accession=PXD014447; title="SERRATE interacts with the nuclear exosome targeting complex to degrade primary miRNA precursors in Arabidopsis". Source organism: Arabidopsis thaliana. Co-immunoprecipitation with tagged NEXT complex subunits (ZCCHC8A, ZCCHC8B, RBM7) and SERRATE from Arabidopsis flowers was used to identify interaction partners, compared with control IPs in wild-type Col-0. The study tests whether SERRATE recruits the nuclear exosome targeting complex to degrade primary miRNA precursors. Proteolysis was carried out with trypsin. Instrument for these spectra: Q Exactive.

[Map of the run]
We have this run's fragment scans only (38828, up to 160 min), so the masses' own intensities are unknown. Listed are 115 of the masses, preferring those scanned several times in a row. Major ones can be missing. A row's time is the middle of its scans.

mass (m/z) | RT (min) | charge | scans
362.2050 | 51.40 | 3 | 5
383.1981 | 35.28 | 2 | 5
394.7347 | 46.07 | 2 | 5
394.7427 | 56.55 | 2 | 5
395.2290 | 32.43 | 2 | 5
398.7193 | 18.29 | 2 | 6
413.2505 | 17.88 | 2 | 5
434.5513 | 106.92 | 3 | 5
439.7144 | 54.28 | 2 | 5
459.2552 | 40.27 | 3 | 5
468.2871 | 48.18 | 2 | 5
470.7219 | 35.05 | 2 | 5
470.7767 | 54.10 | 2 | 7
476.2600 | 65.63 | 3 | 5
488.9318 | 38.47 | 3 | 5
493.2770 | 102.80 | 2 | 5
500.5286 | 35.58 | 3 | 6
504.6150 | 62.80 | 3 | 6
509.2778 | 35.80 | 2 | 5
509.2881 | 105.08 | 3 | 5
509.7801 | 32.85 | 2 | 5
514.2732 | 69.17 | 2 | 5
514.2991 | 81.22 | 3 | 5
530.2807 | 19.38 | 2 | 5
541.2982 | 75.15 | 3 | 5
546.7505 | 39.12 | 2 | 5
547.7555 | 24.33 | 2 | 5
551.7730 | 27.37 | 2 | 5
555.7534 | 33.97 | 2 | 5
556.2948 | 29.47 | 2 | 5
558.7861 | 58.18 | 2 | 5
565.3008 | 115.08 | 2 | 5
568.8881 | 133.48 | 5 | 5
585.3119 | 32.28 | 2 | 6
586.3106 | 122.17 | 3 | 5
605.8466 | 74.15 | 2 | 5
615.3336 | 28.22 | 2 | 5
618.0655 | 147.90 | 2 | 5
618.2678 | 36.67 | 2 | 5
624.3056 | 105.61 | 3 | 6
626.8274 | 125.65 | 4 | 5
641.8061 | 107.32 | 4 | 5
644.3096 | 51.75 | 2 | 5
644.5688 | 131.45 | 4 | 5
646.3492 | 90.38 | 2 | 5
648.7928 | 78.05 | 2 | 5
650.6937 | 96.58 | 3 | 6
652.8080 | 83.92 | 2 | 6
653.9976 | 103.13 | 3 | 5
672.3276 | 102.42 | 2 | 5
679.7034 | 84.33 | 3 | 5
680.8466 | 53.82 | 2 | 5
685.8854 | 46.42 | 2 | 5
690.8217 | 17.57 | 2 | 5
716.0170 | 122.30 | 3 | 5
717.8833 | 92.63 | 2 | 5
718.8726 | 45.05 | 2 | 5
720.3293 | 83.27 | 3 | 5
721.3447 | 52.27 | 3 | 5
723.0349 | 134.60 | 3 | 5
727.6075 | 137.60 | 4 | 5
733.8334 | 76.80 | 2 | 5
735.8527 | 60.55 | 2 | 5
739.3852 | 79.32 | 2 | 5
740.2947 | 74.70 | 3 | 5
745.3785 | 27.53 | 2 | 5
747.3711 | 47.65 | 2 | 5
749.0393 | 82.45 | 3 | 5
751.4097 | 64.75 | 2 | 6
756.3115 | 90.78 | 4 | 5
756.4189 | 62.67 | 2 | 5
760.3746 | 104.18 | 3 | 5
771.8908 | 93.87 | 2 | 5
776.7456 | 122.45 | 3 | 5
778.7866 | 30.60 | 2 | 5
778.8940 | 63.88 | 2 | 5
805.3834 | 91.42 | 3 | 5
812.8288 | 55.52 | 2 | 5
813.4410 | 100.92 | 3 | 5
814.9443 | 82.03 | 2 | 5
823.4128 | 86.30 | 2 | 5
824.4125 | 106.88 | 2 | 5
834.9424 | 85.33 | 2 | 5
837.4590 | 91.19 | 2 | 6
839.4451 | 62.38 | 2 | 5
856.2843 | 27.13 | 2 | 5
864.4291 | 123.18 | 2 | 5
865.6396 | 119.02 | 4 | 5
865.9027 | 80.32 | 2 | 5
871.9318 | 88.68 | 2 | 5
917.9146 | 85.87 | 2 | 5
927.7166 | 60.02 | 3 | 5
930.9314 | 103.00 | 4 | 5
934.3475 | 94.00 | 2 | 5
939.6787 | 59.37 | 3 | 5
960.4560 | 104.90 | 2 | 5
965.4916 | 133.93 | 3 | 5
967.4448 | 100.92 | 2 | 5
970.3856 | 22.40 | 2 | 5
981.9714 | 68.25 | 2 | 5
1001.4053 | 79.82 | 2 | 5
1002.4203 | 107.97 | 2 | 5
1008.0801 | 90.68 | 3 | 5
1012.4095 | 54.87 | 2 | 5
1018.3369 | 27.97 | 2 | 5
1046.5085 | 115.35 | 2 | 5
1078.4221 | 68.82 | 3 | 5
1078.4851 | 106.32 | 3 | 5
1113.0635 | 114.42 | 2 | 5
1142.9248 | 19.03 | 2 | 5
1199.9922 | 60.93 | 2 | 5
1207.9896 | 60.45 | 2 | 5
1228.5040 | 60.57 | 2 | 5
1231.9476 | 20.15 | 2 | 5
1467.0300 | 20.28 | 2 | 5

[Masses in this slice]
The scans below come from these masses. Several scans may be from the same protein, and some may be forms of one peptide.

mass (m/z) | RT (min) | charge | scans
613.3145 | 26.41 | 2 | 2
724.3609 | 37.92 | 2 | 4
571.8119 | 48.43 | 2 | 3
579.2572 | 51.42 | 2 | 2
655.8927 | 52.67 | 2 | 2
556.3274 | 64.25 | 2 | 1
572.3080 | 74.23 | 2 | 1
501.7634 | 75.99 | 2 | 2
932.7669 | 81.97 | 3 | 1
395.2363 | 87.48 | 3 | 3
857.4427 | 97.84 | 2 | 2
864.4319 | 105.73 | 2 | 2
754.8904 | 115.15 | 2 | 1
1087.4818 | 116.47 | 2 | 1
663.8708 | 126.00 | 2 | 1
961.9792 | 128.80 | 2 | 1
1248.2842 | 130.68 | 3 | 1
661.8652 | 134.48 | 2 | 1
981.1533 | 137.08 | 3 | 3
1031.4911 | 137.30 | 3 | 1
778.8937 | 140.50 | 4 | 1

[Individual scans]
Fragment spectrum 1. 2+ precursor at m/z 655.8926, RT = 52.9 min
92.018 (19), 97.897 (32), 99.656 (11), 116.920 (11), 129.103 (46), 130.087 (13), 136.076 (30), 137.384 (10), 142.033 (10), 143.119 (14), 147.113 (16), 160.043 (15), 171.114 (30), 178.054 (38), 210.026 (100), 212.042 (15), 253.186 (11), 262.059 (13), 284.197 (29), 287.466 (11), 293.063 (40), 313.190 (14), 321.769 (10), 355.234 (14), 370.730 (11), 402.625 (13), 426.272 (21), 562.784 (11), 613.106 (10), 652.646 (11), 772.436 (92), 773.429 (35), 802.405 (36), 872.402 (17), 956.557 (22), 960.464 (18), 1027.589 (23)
Fragment ions: 147.113 = y1 +K, 772.436 = y7, 956.557 = y9 +AI, 1027.589 = y10 +A, 171.114 = b2 +AV, 284.197 = b3 +L, 355.234 = b4 +A, 426.272 = b5 +A, 129.103 = y1-H2O, 130.087 = y1-NH3, 143.119 = a2
Peptide call: AVLAAIPNSQKAK
Match confidence: very strong

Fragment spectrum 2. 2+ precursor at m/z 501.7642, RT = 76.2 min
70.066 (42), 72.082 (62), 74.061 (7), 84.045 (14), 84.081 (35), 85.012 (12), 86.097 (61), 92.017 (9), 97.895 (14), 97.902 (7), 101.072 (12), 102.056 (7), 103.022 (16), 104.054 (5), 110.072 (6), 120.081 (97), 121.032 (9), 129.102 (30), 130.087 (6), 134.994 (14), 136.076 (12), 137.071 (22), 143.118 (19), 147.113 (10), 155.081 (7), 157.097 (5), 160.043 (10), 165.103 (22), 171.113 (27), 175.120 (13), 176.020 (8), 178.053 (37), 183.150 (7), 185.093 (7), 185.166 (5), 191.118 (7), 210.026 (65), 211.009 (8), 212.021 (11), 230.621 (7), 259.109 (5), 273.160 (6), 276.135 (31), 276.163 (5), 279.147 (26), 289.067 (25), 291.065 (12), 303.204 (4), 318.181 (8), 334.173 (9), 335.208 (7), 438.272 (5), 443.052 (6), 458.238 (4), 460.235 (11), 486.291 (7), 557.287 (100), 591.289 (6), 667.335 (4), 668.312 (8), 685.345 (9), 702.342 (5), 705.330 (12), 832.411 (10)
Fragment ions: 175.120 = y1 +R, 460.235 = y4 +PMG, 230.621 = y4++, 557.287 = y5 +P, 279.147 = y5++, 685.345 = y6 +Q, 832.411 = y7 +F, 171.113 = b2 +VA, 318.181 = b3 +F, 143.118 = a2, 276.135 = FQ internal, 70.066 = Imm-P, 72.082 = Imm-V, 84.045 = Imm-Q-NH3, 101.072 = Imm-Q, 104.054 = Imm-M, 120.081 = Imm-F
Peptide call: VAFQPPMGR
Match confidence: very strong

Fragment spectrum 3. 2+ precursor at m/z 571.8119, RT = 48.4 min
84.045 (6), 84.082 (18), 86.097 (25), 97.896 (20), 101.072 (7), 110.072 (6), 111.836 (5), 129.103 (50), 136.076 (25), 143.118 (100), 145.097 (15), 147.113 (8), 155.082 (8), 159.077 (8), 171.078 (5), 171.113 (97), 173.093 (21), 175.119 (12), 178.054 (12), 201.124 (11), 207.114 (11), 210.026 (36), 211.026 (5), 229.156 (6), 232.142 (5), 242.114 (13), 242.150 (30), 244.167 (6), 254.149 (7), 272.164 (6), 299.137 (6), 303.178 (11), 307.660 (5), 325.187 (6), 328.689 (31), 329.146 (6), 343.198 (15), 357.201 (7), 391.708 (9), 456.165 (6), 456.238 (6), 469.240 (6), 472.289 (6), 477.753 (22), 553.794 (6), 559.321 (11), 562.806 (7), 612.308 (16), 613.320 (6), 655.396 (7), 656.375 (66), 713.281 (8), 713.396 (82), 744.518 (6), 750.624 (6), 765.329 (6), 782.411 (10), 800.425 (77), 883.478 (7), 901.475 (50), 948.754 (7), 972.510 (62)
Fragment ions: 229.156 = y2 +PL, 472.289 = y4 +SR, 559.321 = y5 +S, 656.375 = y6 +P, 328.689 = y6++, 713.396 = y7 +G, 357.201 = y7++, 800.425 = y8 +S, 901.475 = y9 +T, 972.510 = y10 +A, 171.113 = b2 +AV, 242.150 = b3 +A, 343.198 = b4 +T, 782.411 = y8-H2O, 391.708 = y8-H2O++, 477.753 = y10-H2O++, 325.187 = b4-H2O, 469.240 = b6-H2O, 143.118 = a2, 562.806 = precursor-H2O++, 145.097 = AT-CO internal, 155.082 = GP internal, 173.093 = AT internal, 242.114 = SGP internal, 329.146 = SGPS internal, 86.097 = Imm-L/I
Peptide call: AVATSGPSSRPL
Match confidence: very strong

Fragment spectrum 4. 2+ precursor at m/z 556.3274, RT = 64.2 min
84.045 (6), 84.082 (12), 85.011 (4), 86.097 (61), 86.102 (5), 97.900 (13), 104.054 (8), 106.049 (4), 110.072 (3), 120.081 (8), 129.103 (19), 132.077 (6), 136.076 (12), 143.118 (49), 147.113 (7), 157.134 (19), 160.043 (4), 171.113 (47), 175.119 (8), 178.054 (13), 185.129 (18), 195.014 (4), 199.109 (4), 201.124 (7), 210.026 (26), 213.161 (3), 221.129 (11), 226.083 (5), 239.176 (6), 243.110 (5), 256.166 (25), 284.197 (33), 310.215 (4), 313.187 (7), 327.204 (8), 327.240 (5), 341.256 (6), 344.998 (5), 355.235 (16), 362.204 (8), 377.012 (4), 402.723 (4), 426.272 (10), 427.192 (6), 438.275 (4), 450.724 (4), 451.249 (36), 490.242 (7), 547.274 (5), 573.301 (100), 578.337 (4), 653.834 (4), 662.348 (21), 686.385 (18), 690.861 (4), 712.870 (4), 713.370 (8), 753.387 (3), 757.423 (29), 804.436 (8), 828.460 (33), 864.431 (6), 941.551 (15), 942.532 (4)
Compared with scan 1, the neutral mass is about 199.13 Da lighter. The peaks in common include scan 1's b2, b3, b4, b5 and y1. Shifted by that mass: scan 1's y7 to 573.301 (y5 here), y9 to 757.423 (y7 here), y10 to 828.460 (y8 here).
Fragment ions: 147.113 = y1 +K, 362.204 = y3 +SQ, 573.301 = y5 +PN, 686.385 = y6 +I, 757.423 = y7 +A, 828.460 = y8 +A, 941.551 = y9 +L, 171.113 = b2 +AV, 284.197 = b3 +L, 355.235 = b4 +A, 426.272 = b5 +A, 129.103 = y1-H2O, 143.118 = a2, 327.240 = a4, 157.134 = LA-CO internal, 185.129 = LA internal, 213.161 = VL internal, 256.166 = LAA internal, 427.192 = PNSQ internal, 84.045 = Imm-Q-NH3, 84.082 = Imm-K-NH3, 86.097 = Imm-L/I
Peptide call: AVLAAIPNSQK
Match confidence: very strong

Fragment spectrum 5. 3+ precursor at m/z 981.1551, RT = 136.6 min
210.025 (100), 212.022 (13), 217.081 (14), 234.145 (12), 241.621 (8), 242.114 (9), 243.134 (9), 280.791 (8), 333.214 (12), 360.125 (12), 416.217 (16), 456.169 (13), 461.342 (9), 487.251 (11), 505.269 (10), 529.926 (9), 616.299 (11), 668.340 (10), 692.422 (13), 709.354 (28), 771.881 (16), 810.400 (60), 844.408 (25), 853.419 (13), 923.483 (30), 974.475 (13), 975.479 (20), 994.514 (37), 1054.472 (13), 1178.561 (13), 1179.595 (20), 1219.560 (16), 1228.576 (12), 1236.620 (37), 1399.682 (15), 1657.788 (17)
Fragment ions: 234.145 = y2 +SK, 333.214 = y3 +V, 505.269 = y5 +GD, 709.354 = y7 +FG, 810.400 = y8 +T, 923.483 = y9 +I, 994.514 = y10 +A, 1179.595 = y12 +GQ, 1236.620 = y13 +G, 1399.682 = y14 +Y, 1657.788 = y16 +EE, 416.217 = b4, 487.251 = b5 +A, 616.299 = b6 +E, 844.408 = b8 +EV, 771.881 = b14++, 853.419 = b15++ +Y, 974.475 = b18++ +GGQ, 975.479 = precursor-NH3+++, 243.134 = IE internal
Peptide call: SAKEAEEVAKQIEEYGGQAITFGGDVSK
Match confidence: very strong

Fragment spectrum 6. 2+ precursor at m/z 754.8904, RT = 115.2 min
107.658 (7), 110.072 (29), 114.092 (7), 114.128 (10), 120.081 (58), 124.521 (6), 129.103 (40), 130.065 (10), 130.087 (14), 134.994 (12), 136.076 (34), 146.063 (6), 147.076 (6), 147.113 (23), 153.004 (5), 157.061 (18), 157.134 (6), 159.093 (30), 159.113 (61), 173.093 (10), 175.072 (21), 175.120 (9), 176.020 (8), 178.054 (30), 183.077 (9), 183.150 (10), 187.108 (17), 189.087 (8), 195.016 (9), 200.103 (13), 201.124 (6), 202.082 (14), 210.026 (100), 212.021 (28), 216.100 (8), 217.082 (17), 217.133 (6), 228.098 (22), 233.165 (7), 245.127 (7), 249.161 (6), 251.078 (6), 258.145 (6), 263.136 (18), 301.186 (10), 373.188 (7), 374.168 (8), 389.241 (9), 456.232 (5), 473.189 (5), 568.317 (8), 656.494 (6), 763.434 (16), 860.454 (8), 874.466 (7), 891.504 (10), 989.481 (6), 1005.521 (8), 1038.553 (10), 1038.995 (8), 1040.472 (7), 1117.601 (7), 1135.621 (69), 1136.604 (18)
Fragment ions: 147.113 = y1 +K, 389.241 = y3 +LE, 763.434 = y7, 891.504 = y8 +Q, 1038.553 = y9 +F, 1135.621 = y10 +P, 568.317 = y10++, 175.072 = b2 +SS, 374.168 = b4 +AQ, 129.103 = y1-H2O, 130.087 = y1-NH3, 258.145 = y2-H2O, 874.466 = y8-NH3, 1117.601 = y10-H2O, 157.061 = b2-H2O, 228.098 = b3-H2O, 147.076 = a2, 373.188 = QPF internal, 120.081 = Imm-F
Peptide call: SSAQPFQGGFLLEK
Match confidence: very strong

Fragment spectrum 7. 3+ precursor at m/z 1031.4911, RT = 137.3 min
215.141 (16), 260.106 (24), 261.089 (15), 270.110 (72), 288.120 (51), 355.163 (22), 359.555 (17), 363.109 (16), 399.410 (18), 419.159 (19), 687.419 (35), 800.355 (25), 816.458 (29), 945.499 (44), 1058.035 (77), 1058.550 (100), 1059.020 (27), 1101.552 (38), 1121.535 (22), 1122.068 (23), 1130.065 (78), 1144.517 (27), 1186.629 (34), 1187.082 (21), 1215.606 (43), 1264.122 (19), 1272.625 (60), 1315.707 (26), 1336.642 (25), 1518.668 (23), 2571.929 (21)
Fragment ions: 687.419 = y6, 816.458 = y7 +E, 945.499 = y8 +E, 1315.707 = y11 +EKL, 1058.035 = y18++, 1101.552 = y19++ +S, 1130.065 = y20++ +G, 1272.625 = y23++ +N(+0.98)GL, 1336.642 = y24++ +Q, 288.120 = b3 +ASE, 419.159 = b4 +M, 1121.535 = y20-NH3++, 1264.122 = y23-NH3++, 270.110 = b3-H2O, 260.106 = MQ internal, 261.089 = EM internal
Peptide call: ASEMQN(+0.98)GLGSPESEDEIEKLEEQALSLR as its M+2 isotope
Match confidence: strong

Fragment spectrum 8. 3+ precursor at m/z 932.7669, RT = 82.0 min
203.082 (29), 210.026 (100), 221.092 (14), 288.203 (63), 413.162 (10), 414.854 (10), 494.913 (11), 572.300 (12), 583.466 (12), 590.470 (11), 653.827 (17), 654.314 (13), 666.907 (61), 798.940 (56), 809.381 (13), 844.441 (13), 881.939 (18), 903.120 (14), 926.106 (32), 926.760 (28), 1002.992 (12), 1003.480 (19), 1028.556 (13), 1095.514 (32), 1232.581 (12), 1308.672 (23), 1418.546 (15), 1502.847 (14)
Fragment ions: 288.203 = y2 +LR, 1028.556 = y9, 572.300 = y10++ +D, 881.939 = y15++, 1002.992 = y17++ +NQ, 1095.514 = y19++ +GQ, 926.106 = precursor-H2O+++
Peptide call: QGFSGQGQNQTFQQDDQRNVAGDLR as its M+2 isotope
Match confidence: moderate
Lower-ranked matches: QGFSGQ(+0.98)GQNQTFQQDDQRNVAGDLR as its M+1 isotope (very weak); QGFSGQGQN(+0.98)QTFQQDDQRNVAGDLR as its M+1 isotope (very weak)
A deamidated peptide is hard to tell from a heavier isotope of the unmodified one.

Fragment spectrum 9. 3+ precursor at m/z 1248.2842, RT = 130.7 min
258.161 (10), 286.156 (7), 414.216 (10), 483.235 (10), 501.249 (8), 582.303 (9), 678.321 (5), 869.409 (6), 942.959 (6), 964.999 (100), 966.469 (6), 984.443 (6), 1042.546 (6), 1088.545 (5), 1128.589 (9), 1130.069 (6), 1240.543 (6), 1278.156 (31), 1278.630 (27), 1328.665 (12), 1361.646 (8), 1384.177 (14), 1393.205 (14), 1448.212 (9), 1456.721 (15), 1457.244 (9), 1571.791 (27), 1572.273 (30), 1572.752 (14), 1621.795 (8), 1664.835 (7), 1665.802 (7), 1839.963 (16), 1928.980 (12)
Fragment ions: 1928.980 = y16, 964.999 = y16++, 1128.589 = y19++ +VLD, 1278.156 = y22++ +PSD, 1328.665 = y23++ +T, 1456.721 = y25++ +QQ, 1571.791 = y27++ +TE, 1664.835 = y29++ +SV, 286.156 = b2 +WV, 414.216 = b3 +Q, 501.249 = b4 +S, 1572.752 = y13-NH3, 1384.177 = y24-NH3++, 1448.212 = y25-NH3++, 483.235 = b4-H2O, 582.303 = b5-H2O, 1278.630 = b22-NH3++, 258.161 = a2
Peptide call: WVQSVTEQQTPSDVLDPELTRYQPEGNENIIR as its M+1 isotope
Match confidence: strong

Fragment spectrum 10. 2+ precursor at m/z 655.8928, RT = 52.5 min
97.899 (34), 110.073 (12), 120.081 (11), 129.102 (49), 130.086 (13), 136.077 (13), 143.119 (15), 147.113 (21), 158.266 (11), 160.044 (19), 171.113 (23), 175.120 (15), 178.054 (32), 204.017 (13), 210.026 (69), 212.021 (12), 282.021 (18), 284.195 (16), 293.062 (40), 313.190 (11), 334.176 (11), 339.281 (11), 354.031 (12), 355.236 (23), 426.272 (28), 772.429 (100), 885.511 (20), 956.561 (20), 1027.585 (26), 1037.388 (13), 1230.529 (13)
The same precursor as scan 1 and at about the same time. The peaks in common include that scan's b2, b3, b4, b5, y1, y7, y9 and y10.
Fragment ions: 147.113 = y1 +K, 772.429 = y7, 885.511 = y8 +I, 956.561 = y9 +A, 1027.585 = y10 +A, 171.113 = b2 +AV, 284.195 = b3 +L, 355.236 = b4 +A, 426.272 = b5 +A, 129.102 = y1-H2O, 130.086 = y1-NH3, 143.119 = a2
Peptide call: AVLAAIPNSQKAK
Match confidence: very strong

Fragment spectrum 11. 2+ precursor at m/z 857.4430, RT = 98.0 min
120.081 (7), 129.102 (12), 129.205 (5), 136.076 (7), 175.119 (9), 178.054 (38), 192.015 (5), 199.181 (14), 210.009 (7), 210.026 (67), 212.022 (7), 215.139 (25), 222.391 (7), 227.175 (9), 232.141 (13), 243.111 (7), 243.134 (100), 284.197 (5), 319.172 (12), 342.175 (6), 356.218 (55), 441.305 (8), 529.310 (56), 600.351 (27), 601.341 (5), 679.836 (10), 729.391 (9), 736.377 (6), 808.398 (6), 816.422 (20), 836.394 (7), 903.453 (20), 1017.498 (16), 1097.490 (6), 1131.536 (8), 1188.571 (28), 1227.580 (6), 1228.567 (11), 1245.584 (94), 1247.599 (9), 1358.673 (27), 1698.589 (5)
Fragment ions: 175.119 = y1 +R, 232.141 = y2 +G, 319.172 = y3 +S, 529.310 = y5 +PL, 600.351 = y6 +A, 729.391 = y7 +E, 816.422 = y8 +S, 903.453 = y9 +S, 1017.498 = y10 +N, 1131.536 = y11 +N, 1188.571 = y12 +G, 1245.584 = y13 +G, 1358.673 = y14 +L, 679.836 = y14++, 736.377 = y15++ +I, 243.134 = b2 +LE, 356.218 = b3 +I, 1227.580 = y13-H2O, 1228.567 = y13-NH3, 215.139 = a2, 199.181 = IL-CO internal, 227.175 = IL internal, 284.197 = ILG internal, 342.175 = LGGN internal
Peptide call: LEILGGNNSSEAPLSGR
Match confidence: very strong

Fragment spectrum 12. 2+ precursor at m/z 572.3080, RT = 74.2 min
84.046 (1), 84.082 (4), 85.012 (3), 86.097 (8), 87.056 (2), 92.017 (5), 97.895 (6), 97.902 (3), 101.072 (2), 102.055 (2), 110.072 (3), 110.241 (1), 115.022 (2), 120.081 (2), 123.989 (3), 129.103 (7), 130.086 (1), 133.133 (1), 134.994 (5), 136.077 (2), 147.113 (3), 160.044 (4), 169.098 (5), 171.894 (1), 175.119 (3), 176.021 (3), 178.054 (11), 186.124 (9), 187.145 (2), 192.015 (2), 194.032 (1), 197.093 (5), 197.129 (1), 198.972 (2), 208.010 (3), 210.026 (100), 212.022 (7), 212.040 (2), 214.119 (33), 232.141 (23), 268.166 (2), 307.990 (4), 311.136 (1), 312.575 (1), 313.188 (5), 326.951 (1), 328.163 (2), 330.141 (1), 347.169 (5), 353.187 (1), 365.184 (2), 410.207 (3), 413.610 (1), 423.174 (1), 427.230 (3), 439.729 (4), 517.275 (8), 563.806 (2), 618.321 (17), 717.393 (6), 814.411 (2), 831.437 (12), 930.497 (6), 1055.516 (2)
Fragment ions: 175.119 = y1 +R, 232.141 = y2 +G, 347.169 = y3 +N(+0.98), 517.275 = y5 +GL, 618.321 = y6 +T, 717.393 = y7 +V, 831.437 = y8 +N, 930.497 = y9 +V, 214.119 = b2 +VN, 313.188 = b3 +V, 427.230 = b4 +N, 330.141 = y3-NH3, 814.411 = y8-NH3, 197.093 = b2-NH3, 410.207 = b4-NH3, 186.124 = a2, 563.806 = precursor-NH3++, 328.163 = NVN internal, 86.097 = Imm-L/I, 87.056 = Imm-N
Peptide call: VNVNVTGLN(+0.98)GR
Match confidence: very strong

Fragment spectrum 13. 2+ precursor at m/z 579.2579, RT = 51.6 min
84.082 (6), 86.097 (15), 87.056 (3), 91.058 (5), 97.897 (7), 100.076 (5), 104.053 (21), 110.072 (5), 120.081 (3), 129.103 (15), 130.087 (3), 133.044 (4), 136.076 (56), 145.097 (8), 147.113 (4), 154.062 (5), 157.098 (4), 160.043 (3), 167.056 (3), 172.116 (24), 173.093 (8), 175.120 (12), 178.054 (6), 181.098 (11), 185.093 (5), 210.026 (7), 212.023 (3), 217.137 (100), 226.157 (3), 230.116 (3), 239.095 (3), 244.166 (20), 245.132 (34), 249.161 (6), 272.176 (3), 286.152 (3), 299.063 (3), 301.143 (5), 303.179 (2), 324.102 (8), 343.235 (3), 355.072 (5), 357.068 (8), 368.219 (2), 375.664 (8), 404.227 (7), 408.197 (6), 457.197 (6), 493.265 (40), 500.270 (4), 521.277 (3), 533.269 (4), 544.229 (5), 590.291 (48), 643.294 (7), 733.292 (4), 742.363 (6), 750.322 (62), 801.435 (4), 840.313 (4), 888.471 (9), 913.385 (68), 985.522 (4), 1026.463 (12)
Fragment ions: 175.120 = y1 +R, 303.179 = y2 +Q, 404.227 = y3 +T, 533.269 = y4 +E, 590.291 = y5 +G, 750.322 = y6 +C(+57.02), 375.664 = y6++, 913.385 = y7 +Y, 457.197 = y7++, 1026.463 = y8 +L, 245.132 = b2 +ML, 408.197 = b3 +Y, 286.152 = y2-NH3, 733.292 = y6-NH3, 217.137 = a2, 230.116 = TQ internal, 324.102 = YC(+57.02) internal, 86.097 = Imm-L/I, 104.053 = Imm-M, 133.044 = Imm-C(cam), 136.076 = Imm-Y
Peptide call: MLYC(+57.02)GETQR
Match confidence: very strong
Probably mixed in: ATPSETEVVPK, charge 2, m/z 579.31; its peaks: 147.113 = y1, 173.093 = b2, 244.166 = y2, 343.235 = y3, 801.435 = y7, 888.471 = y8, 985.522 = y9

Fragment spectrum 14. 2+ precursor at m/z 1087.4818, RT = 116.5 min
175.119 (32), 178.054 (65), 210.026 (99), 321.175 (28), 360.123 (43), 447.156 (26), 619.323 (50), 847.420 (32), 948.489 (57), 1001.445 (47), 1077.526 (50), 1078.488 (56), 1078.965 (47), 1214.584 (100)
Fragment ions: 175.119 = y1 +R, 619.323 = y5, 948.489 = y8 +TVE, 1077.526 = y9 +E, 1214.584 = y10 +H, 360.123 = b3 +(+42.01)-MDA, 447.156 = b4 +S, 1078.965 = precursor-NH3++
Peptide call: (+42.01)-MDASQEQQHETVEEMLAR
Match confidence: strong

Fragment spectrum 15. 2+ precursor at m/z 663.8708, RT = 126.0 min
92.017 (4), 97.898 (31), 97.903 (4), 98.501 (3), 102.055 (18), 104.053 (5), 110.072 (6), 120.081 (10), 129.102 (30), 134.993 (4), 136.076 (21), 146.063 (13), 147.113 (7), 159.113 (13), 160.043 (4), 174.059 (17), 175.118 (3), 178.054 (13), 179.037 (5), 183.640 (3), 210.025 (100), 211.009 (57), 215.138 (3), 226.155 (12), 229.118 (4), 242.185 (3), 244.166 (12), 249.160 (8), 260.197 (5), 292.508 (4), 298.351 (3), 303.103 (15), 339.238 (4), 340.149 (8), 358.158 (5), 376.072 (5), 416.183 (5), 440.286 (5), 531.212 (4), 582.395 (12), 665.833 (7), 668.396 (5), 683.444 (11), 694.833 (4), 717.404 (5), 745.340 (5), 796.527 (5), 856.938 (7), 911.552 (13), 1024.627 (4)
Fragment ions: 147.113 = y1 +K, 244.166 = y2 +P, 582.395 = y5 +PKL, 683.444 = y6 +T, 796.527 = y7 +L, 911.552 = y8 +D, 1024.627 = y9 +L, 174.059 = b1 +(+42.01)-M, 303.103 = b2 +E, 416.183 = b3 +L, 531.212 = b4 +D, 745.340 = b6 +LT, 129.102 = y1-H2O, 226.155 = y2-H2O, 339.238 = y3-H2O, 146.063 = a1, 340.149 = ELD-H2O internal, 358.158 = ELD internal, 440.286 = LTPK internal, 102.055 = Imm-E, 104.053 = Imm-M
Peptide call: (+42.01)-MELDLTPKLPK
Match confidence: very strong

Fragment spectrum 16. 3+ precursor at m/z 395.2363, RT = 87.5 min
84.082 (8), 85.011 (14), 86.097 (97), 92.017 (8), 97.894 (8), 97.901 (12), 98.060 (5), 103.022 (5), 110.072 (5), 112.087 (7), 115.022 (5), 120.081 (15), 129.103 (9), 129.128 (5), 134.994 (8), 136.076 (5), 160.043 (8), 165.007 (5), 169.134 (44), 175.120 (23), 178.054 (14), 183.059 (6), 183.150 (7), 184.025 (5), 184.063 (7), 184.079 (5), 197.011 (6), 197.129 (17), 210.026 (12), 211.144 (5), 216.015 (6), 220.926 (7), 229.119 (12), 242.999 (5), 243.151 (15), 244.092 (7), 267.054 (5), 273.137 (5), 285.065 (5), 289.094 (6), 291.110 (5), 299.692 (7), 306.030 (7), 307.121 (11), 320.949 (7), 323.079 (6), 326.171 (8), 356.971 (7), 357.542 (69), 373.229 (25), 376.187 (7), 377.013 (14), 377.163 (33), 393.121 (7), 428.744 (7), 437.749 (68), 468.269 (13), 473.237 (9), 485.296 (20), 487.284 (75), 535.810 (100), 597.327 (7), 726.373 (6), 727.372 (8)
Fragment ions: 175.120 = y1 +R, 485.296 = y4 +PGR, 243.151 = y4++, 299.692 = y5++ +L, 373.229 = y6++ +F, 437.749 = y7++ +E, 487.284 = y8++ +V, 535.810 = y9++ +P, 357.542 = y9+++, 211.144 = b2 +IP, 468.269 = y4-NH3, 428.744 = y7-H2O++, 183.150 = a2, 169.134 = PV-CO internal, 197.129 = PV internal, 229.119 = VE internal, 326.171 = PVE internal, 376.187 = VEF internal, 473.237 = PVEF internal, 86.097 = Imm-L/I, 112.087 = Imm-R-NH3, 120.081 = Imm-F
Peptide call: IPVEFLPGRR
Match confidence: very strong

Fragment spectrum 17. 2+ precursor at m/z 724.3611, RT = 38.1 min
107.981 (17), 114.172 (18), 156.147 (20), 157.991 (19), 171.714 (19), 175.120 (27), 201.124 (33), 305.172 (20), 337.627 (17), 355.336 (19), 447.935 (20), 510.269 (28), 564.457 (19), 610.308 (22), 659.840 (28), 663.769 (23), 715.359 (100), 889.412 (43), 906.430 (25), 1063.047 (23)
Fragment ions: none
Peptide call: no peptide assigned

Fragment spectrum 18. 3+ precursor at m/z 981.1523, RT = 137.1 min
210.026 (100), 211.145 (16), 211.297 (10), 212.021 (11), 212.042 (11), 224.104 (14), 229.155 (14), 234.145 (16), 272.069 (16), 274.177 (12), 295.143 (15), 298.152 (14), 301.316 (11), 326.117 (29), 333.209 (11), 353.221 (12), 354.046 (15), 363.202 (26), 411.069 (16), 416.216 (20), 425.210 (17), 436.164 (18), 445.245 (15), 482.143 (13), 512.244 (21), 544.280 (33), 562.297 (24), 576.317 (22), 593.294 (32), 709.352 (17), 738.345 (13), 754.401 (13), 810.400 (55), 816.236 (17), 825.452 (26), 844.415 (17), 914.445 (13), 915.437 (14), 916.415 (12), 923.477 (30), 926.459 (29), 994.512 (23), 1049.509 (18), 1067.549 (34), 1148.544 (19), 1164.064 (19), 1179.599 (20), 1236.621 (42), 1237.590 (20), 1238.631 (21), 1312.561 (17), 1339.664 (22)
The same precursor as scan 5 and at about the same time. Recurring here: that scan's y2, y3, y7, y8, y9, y10, y12 and y13.
Fragment ions: 234.145 = y2 +SK, 333.209 = y3 +V, 709.352 = y7, 810.400 = y8 +T, 923.477 = y9 +I, 994.512 = y10 +A, 1179.599 = y12 +GQ, 1236.621 = y13 +G, 1049.509 = y20++, 416.216 = b4, 844.415 = b8, 915.437 = b9 +A, 544.280 = y6-H2O
Peptide call: SAKEAEEVAKQIEEYGGQAITFGGDVSK
Match confidence: strong

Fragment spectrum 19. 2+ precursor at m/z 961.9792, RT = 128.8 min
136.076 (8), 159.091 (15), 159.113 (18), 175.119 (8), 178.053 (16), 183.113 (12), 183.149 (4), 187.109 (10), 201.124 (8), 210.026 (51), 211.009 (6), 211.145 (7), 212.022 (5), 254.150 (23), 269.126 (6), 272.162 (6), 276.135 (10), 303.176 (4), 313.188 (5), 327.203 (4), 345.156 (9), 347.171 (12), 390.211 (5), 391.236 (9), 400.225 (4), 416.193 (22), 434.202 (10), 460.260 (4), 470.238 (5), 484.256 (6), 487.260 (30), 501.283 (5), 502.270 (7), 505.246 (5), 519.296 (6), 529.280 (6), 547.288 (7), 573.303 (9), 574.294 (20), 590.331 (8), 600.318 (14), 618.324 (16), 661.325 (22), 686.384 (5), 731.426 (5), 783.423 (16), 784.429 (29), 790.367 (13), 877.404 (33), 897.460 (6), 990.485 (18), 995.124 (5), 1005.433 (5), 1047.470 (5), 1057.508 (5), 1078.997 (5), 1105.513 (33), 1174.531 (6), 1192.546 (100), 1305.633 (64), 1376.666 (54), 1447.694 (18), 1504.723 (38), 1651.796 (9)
Fragment ions: 175.119 = y1 +R, 303.176 = y2 +Q, 390.211 = y3 +S, 487.260 = y4 +P, 574.294 = y5 +S, 661.325 = y6 +S, 790.367 = y7 +E, 877.404 = y8 +S, 990.485 = y9 +L, 1105.513 = y10 +D, 1192.546 = y11 +S, 1305.633 = y12 +L, 1376.666 = y13 +A, 1447.694 = y14 +A, 1504.723 = y15 +G, 1651.796 = y16 +F, 201.124 = b2 +LS, 272.162 = b3 +A, 547.288 = b6 +FGA, 618.324 = b7 +A, 470.238 = y4-NH3, 1174.531 = y11-H2O, 183.113 = b2-H2O, 254.150 = b3-H2O, 529.280 = b6-H2O, 600.318 = b7-H2O, 519.296 = a6, 590.331 = a7, 276.135 = AFG internal, 313.188 = GAAL internal, 347.171 = AFGA internal
Peptide call: LSAFGAALSDLSESSPSQR
Match confidence: very strong

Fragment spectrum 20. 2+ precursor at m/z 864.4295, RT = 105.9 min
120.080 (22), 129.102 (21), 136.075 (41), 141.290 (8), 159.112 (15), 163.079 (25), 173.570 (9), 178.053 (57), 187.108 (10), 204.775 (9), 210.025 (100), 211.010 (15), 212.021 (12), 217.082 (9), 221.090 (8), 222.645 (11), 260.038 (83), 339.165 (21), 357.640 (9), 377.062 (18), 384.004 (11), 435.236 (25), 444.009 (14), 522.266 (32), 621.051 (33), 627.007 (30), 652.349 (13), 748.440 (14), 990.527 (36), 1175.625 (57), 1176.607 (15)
Fragment ions: 435.236 = y3 +PYR, 522.266 = y4 +S, 748.440 = y6 +LL, 990.527 = y9 +GGQ, 1175.625 = y11 +GQ, 652.349 = y12++ +Q, 120.080 = Imm-F, 136.075 = Imm-Y
Peptide call: FGYGQGQGGQLLSPYR
Match confidence: strong

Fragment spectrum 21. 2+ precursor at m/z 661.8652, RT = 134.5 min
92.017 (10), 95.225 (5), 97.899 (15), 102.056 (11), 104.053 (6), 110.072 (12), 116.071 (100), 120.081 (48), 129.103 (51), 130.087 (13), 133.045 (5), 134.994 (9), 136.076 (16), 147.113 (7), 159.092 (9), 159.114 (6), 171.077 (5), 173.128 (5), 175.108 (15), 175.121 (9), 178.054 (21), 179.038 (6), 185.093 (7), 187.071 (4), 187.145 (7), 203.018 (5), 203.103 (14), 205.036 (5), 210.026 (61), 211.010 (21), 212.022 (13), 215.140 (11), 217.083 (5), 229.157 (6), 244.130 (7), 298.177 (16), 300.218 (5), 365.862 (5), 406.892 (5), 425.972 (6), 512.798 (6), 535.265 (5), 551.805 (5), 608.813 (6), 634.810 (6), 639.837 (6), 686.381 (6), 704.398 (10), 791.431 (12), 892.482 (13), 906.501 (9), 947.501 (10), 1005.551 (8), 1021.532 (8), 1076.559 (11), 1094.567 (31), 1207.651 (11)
Fragment ions: 116.071 = y1 +P, 229.157 = y2 +L, 906.501 = y8, 203.103 = b2 +TT, 947.501 = b9, 1094.567 = b10 +F, 1207.651 = b11 +L, 551.805 = y10-H2O++, 185.093 = b2-H2O, 298.177 = b3-H2O, 686.381 = b7-H2O, 1076.559 = b10-H2O, 175.108 = a2, 120.081 = Imm-F
Peptide call: TTLTSSLDKFLP
Match confidence: moderate

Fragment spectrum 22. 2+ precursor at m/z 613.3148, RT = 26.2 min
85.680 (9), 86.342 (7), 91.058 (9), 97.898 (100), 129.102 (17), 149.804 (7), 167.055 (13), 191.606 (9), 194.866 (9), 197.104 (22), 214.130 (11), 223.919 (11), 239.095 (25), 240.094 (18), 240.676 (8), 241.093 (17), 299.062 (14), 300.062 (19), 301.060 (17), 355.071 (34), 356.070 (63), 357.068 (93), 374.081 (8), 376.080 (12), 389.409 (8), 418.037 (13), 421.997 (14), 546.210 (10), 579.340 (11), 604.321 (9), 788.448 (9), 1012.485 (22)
Fragment ions: 1012.485 = y9, 214.130 = b2 +GR, 197.104 = b2-NH3
Peptide call: GRGYRYPSGGR
Match confidence: weak

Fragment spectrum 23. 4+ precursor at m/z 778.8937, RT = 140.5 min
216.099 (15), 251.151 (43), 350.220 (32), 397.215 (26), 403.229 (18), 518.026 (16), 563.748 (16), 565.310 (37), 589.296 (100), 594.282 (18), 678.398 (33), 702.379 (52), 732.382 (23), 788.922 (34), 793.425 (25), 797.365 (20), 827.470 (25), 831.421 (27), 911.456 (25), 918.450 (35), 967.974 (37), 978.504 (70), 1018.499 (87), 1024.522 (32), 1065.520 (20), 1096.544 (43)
Fragment ions: 403.229 = y3 +VER, 589.296 = y5 +GE, 702.379 = y6 +I, 831.421 = y7 +E, 918.450 = y8 +S, 1065.520 = y9 +F, 732.382 = y12++ +REL, 788.922 = y13++ +I, 1018.499 = y17++, 1096.544 = y19++ +GV, 251.151 = b2 +LH, 350.220 = b3 +V, 565.310 = b5 +TN, 678.398 = b6 +L, 793.425 = b7 +D, 397.215 = b7++, 978.504 = b9 +QG, 967.974 = b17++, 1024.522 = b18++ +L, 216.099 = TN internal
Peptide call: LHVTNLDQGVTNEDIRELFSEIGEVER
Match confidence: very strong

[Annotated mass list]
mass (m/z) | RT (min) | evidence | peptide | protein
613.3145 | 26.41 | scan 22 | GRGYRYPSGGR (uncertain) | PAB4, if the peptide is right
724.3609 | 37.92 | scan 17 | unknown | -
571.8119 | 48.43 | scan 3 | AVATSGPSSRPL | Low temperature viability protein (A0A5S9XJE9)
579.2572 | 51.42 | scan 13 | MLYC(+57.02)GETQR | Low temperature viability protein (A0A5S9XJE9)
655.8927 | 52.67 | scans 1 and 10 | AVLAAIPNSQKAK | MED30
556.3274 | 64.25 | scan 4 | AVLAAIPNSQK | MED30
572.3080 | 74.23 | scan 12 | VNVNVTGLN(+0.98)GR | ALY4
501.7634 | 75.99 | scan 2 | VAFQPPMGR | Glucose-methanol-choline oxidoreductase N-terminal domain-containing protein (A0A178W4G2)
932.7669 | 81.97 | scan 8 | QGFSGQGQNQTFQQDDQRNVAGDLR as its M+2 isotope (uncertain) | MORF4, if the peptide is right
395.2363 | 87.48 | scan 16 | IPVEFLPGRR | Low temperature viability protein (A0A5S9XJE9)
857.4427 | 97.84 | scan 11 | LEILGGNNSSEAPLSGR | ALY4
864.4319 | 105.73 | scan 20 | FGYGQGQGGQLLSPYR | MORF4
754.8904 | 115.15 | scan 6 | SSAQPFQGGFLLEK | Glucose-methanol-choline oxidoreductase N-terminal domain-containing protein (A0A178W4G2)
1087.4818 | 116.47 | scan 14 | (+42.01)-MDASQEQQHETVEEMLAR | OTU5
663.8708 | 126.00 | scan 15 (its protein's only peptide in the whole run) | (+42.01)-MELDLTPKLPK | hypothetical protein (A0A7G2DV64) (rests on one peptide)
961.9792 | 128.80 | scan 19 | LSAFGAALSDLSESSPSQR | Glucose-methanol-choline oxidoreductase N-terminal domain-containing protein (A0A178W4G2)
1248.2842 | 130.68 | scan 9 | WVQSVTEQQTPSDVLDPELTRYQPEGNENIIR as its M+1 isotope | At3g02880
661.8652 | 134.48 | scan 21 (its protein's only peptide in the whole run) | TTLTSSLDKFLP (uncertain) | TRXM2, if the peptide is right (rests on one peptide)
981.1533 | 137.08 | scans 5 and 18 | SAKEAEEVAKQIEEYGGQAITFGGDVSK | At1g24360
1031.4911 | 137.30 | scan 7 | ASEMQN(+0.98)GLGSPESEDEIEKLEEQALSLR as its M+2 isotope | MED30
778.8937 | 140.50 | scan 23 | LHVTNLDQGVTNEDIRELFSEIGEVER | ALY4

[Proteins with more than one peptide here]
- Scans 1, 4, 7 and 10: 3 peptides of Mediator of RNA polymerase II transcription subunit 30 (MED30, Q9FMV4). These scans cover residues 116-156 of its 189 residues.
- Scans 2, 6 and 19: 3 peptides of Glucose-methanol-choline oxidoreductase N-terminal domain-containing protein (At1g12570, A0A178W4G2). These scans cover residues 88-106, 161-169 and 392-405 of its 572 residues.
- Scans 3, 13 and 16: 3 peptides of Low temperature viability protein (C24_LOCUS15236, A0A5S9XJE9). These scans cover residues 420-429, 481-489 and 493-504 of its 505 residues.
- Scans 11, 12 and 23: 3 peptides of THO complex subunit 4D (ALY4, Q6NQ72). These scans cover residues 95-121 and 165-192 of its 288 residues.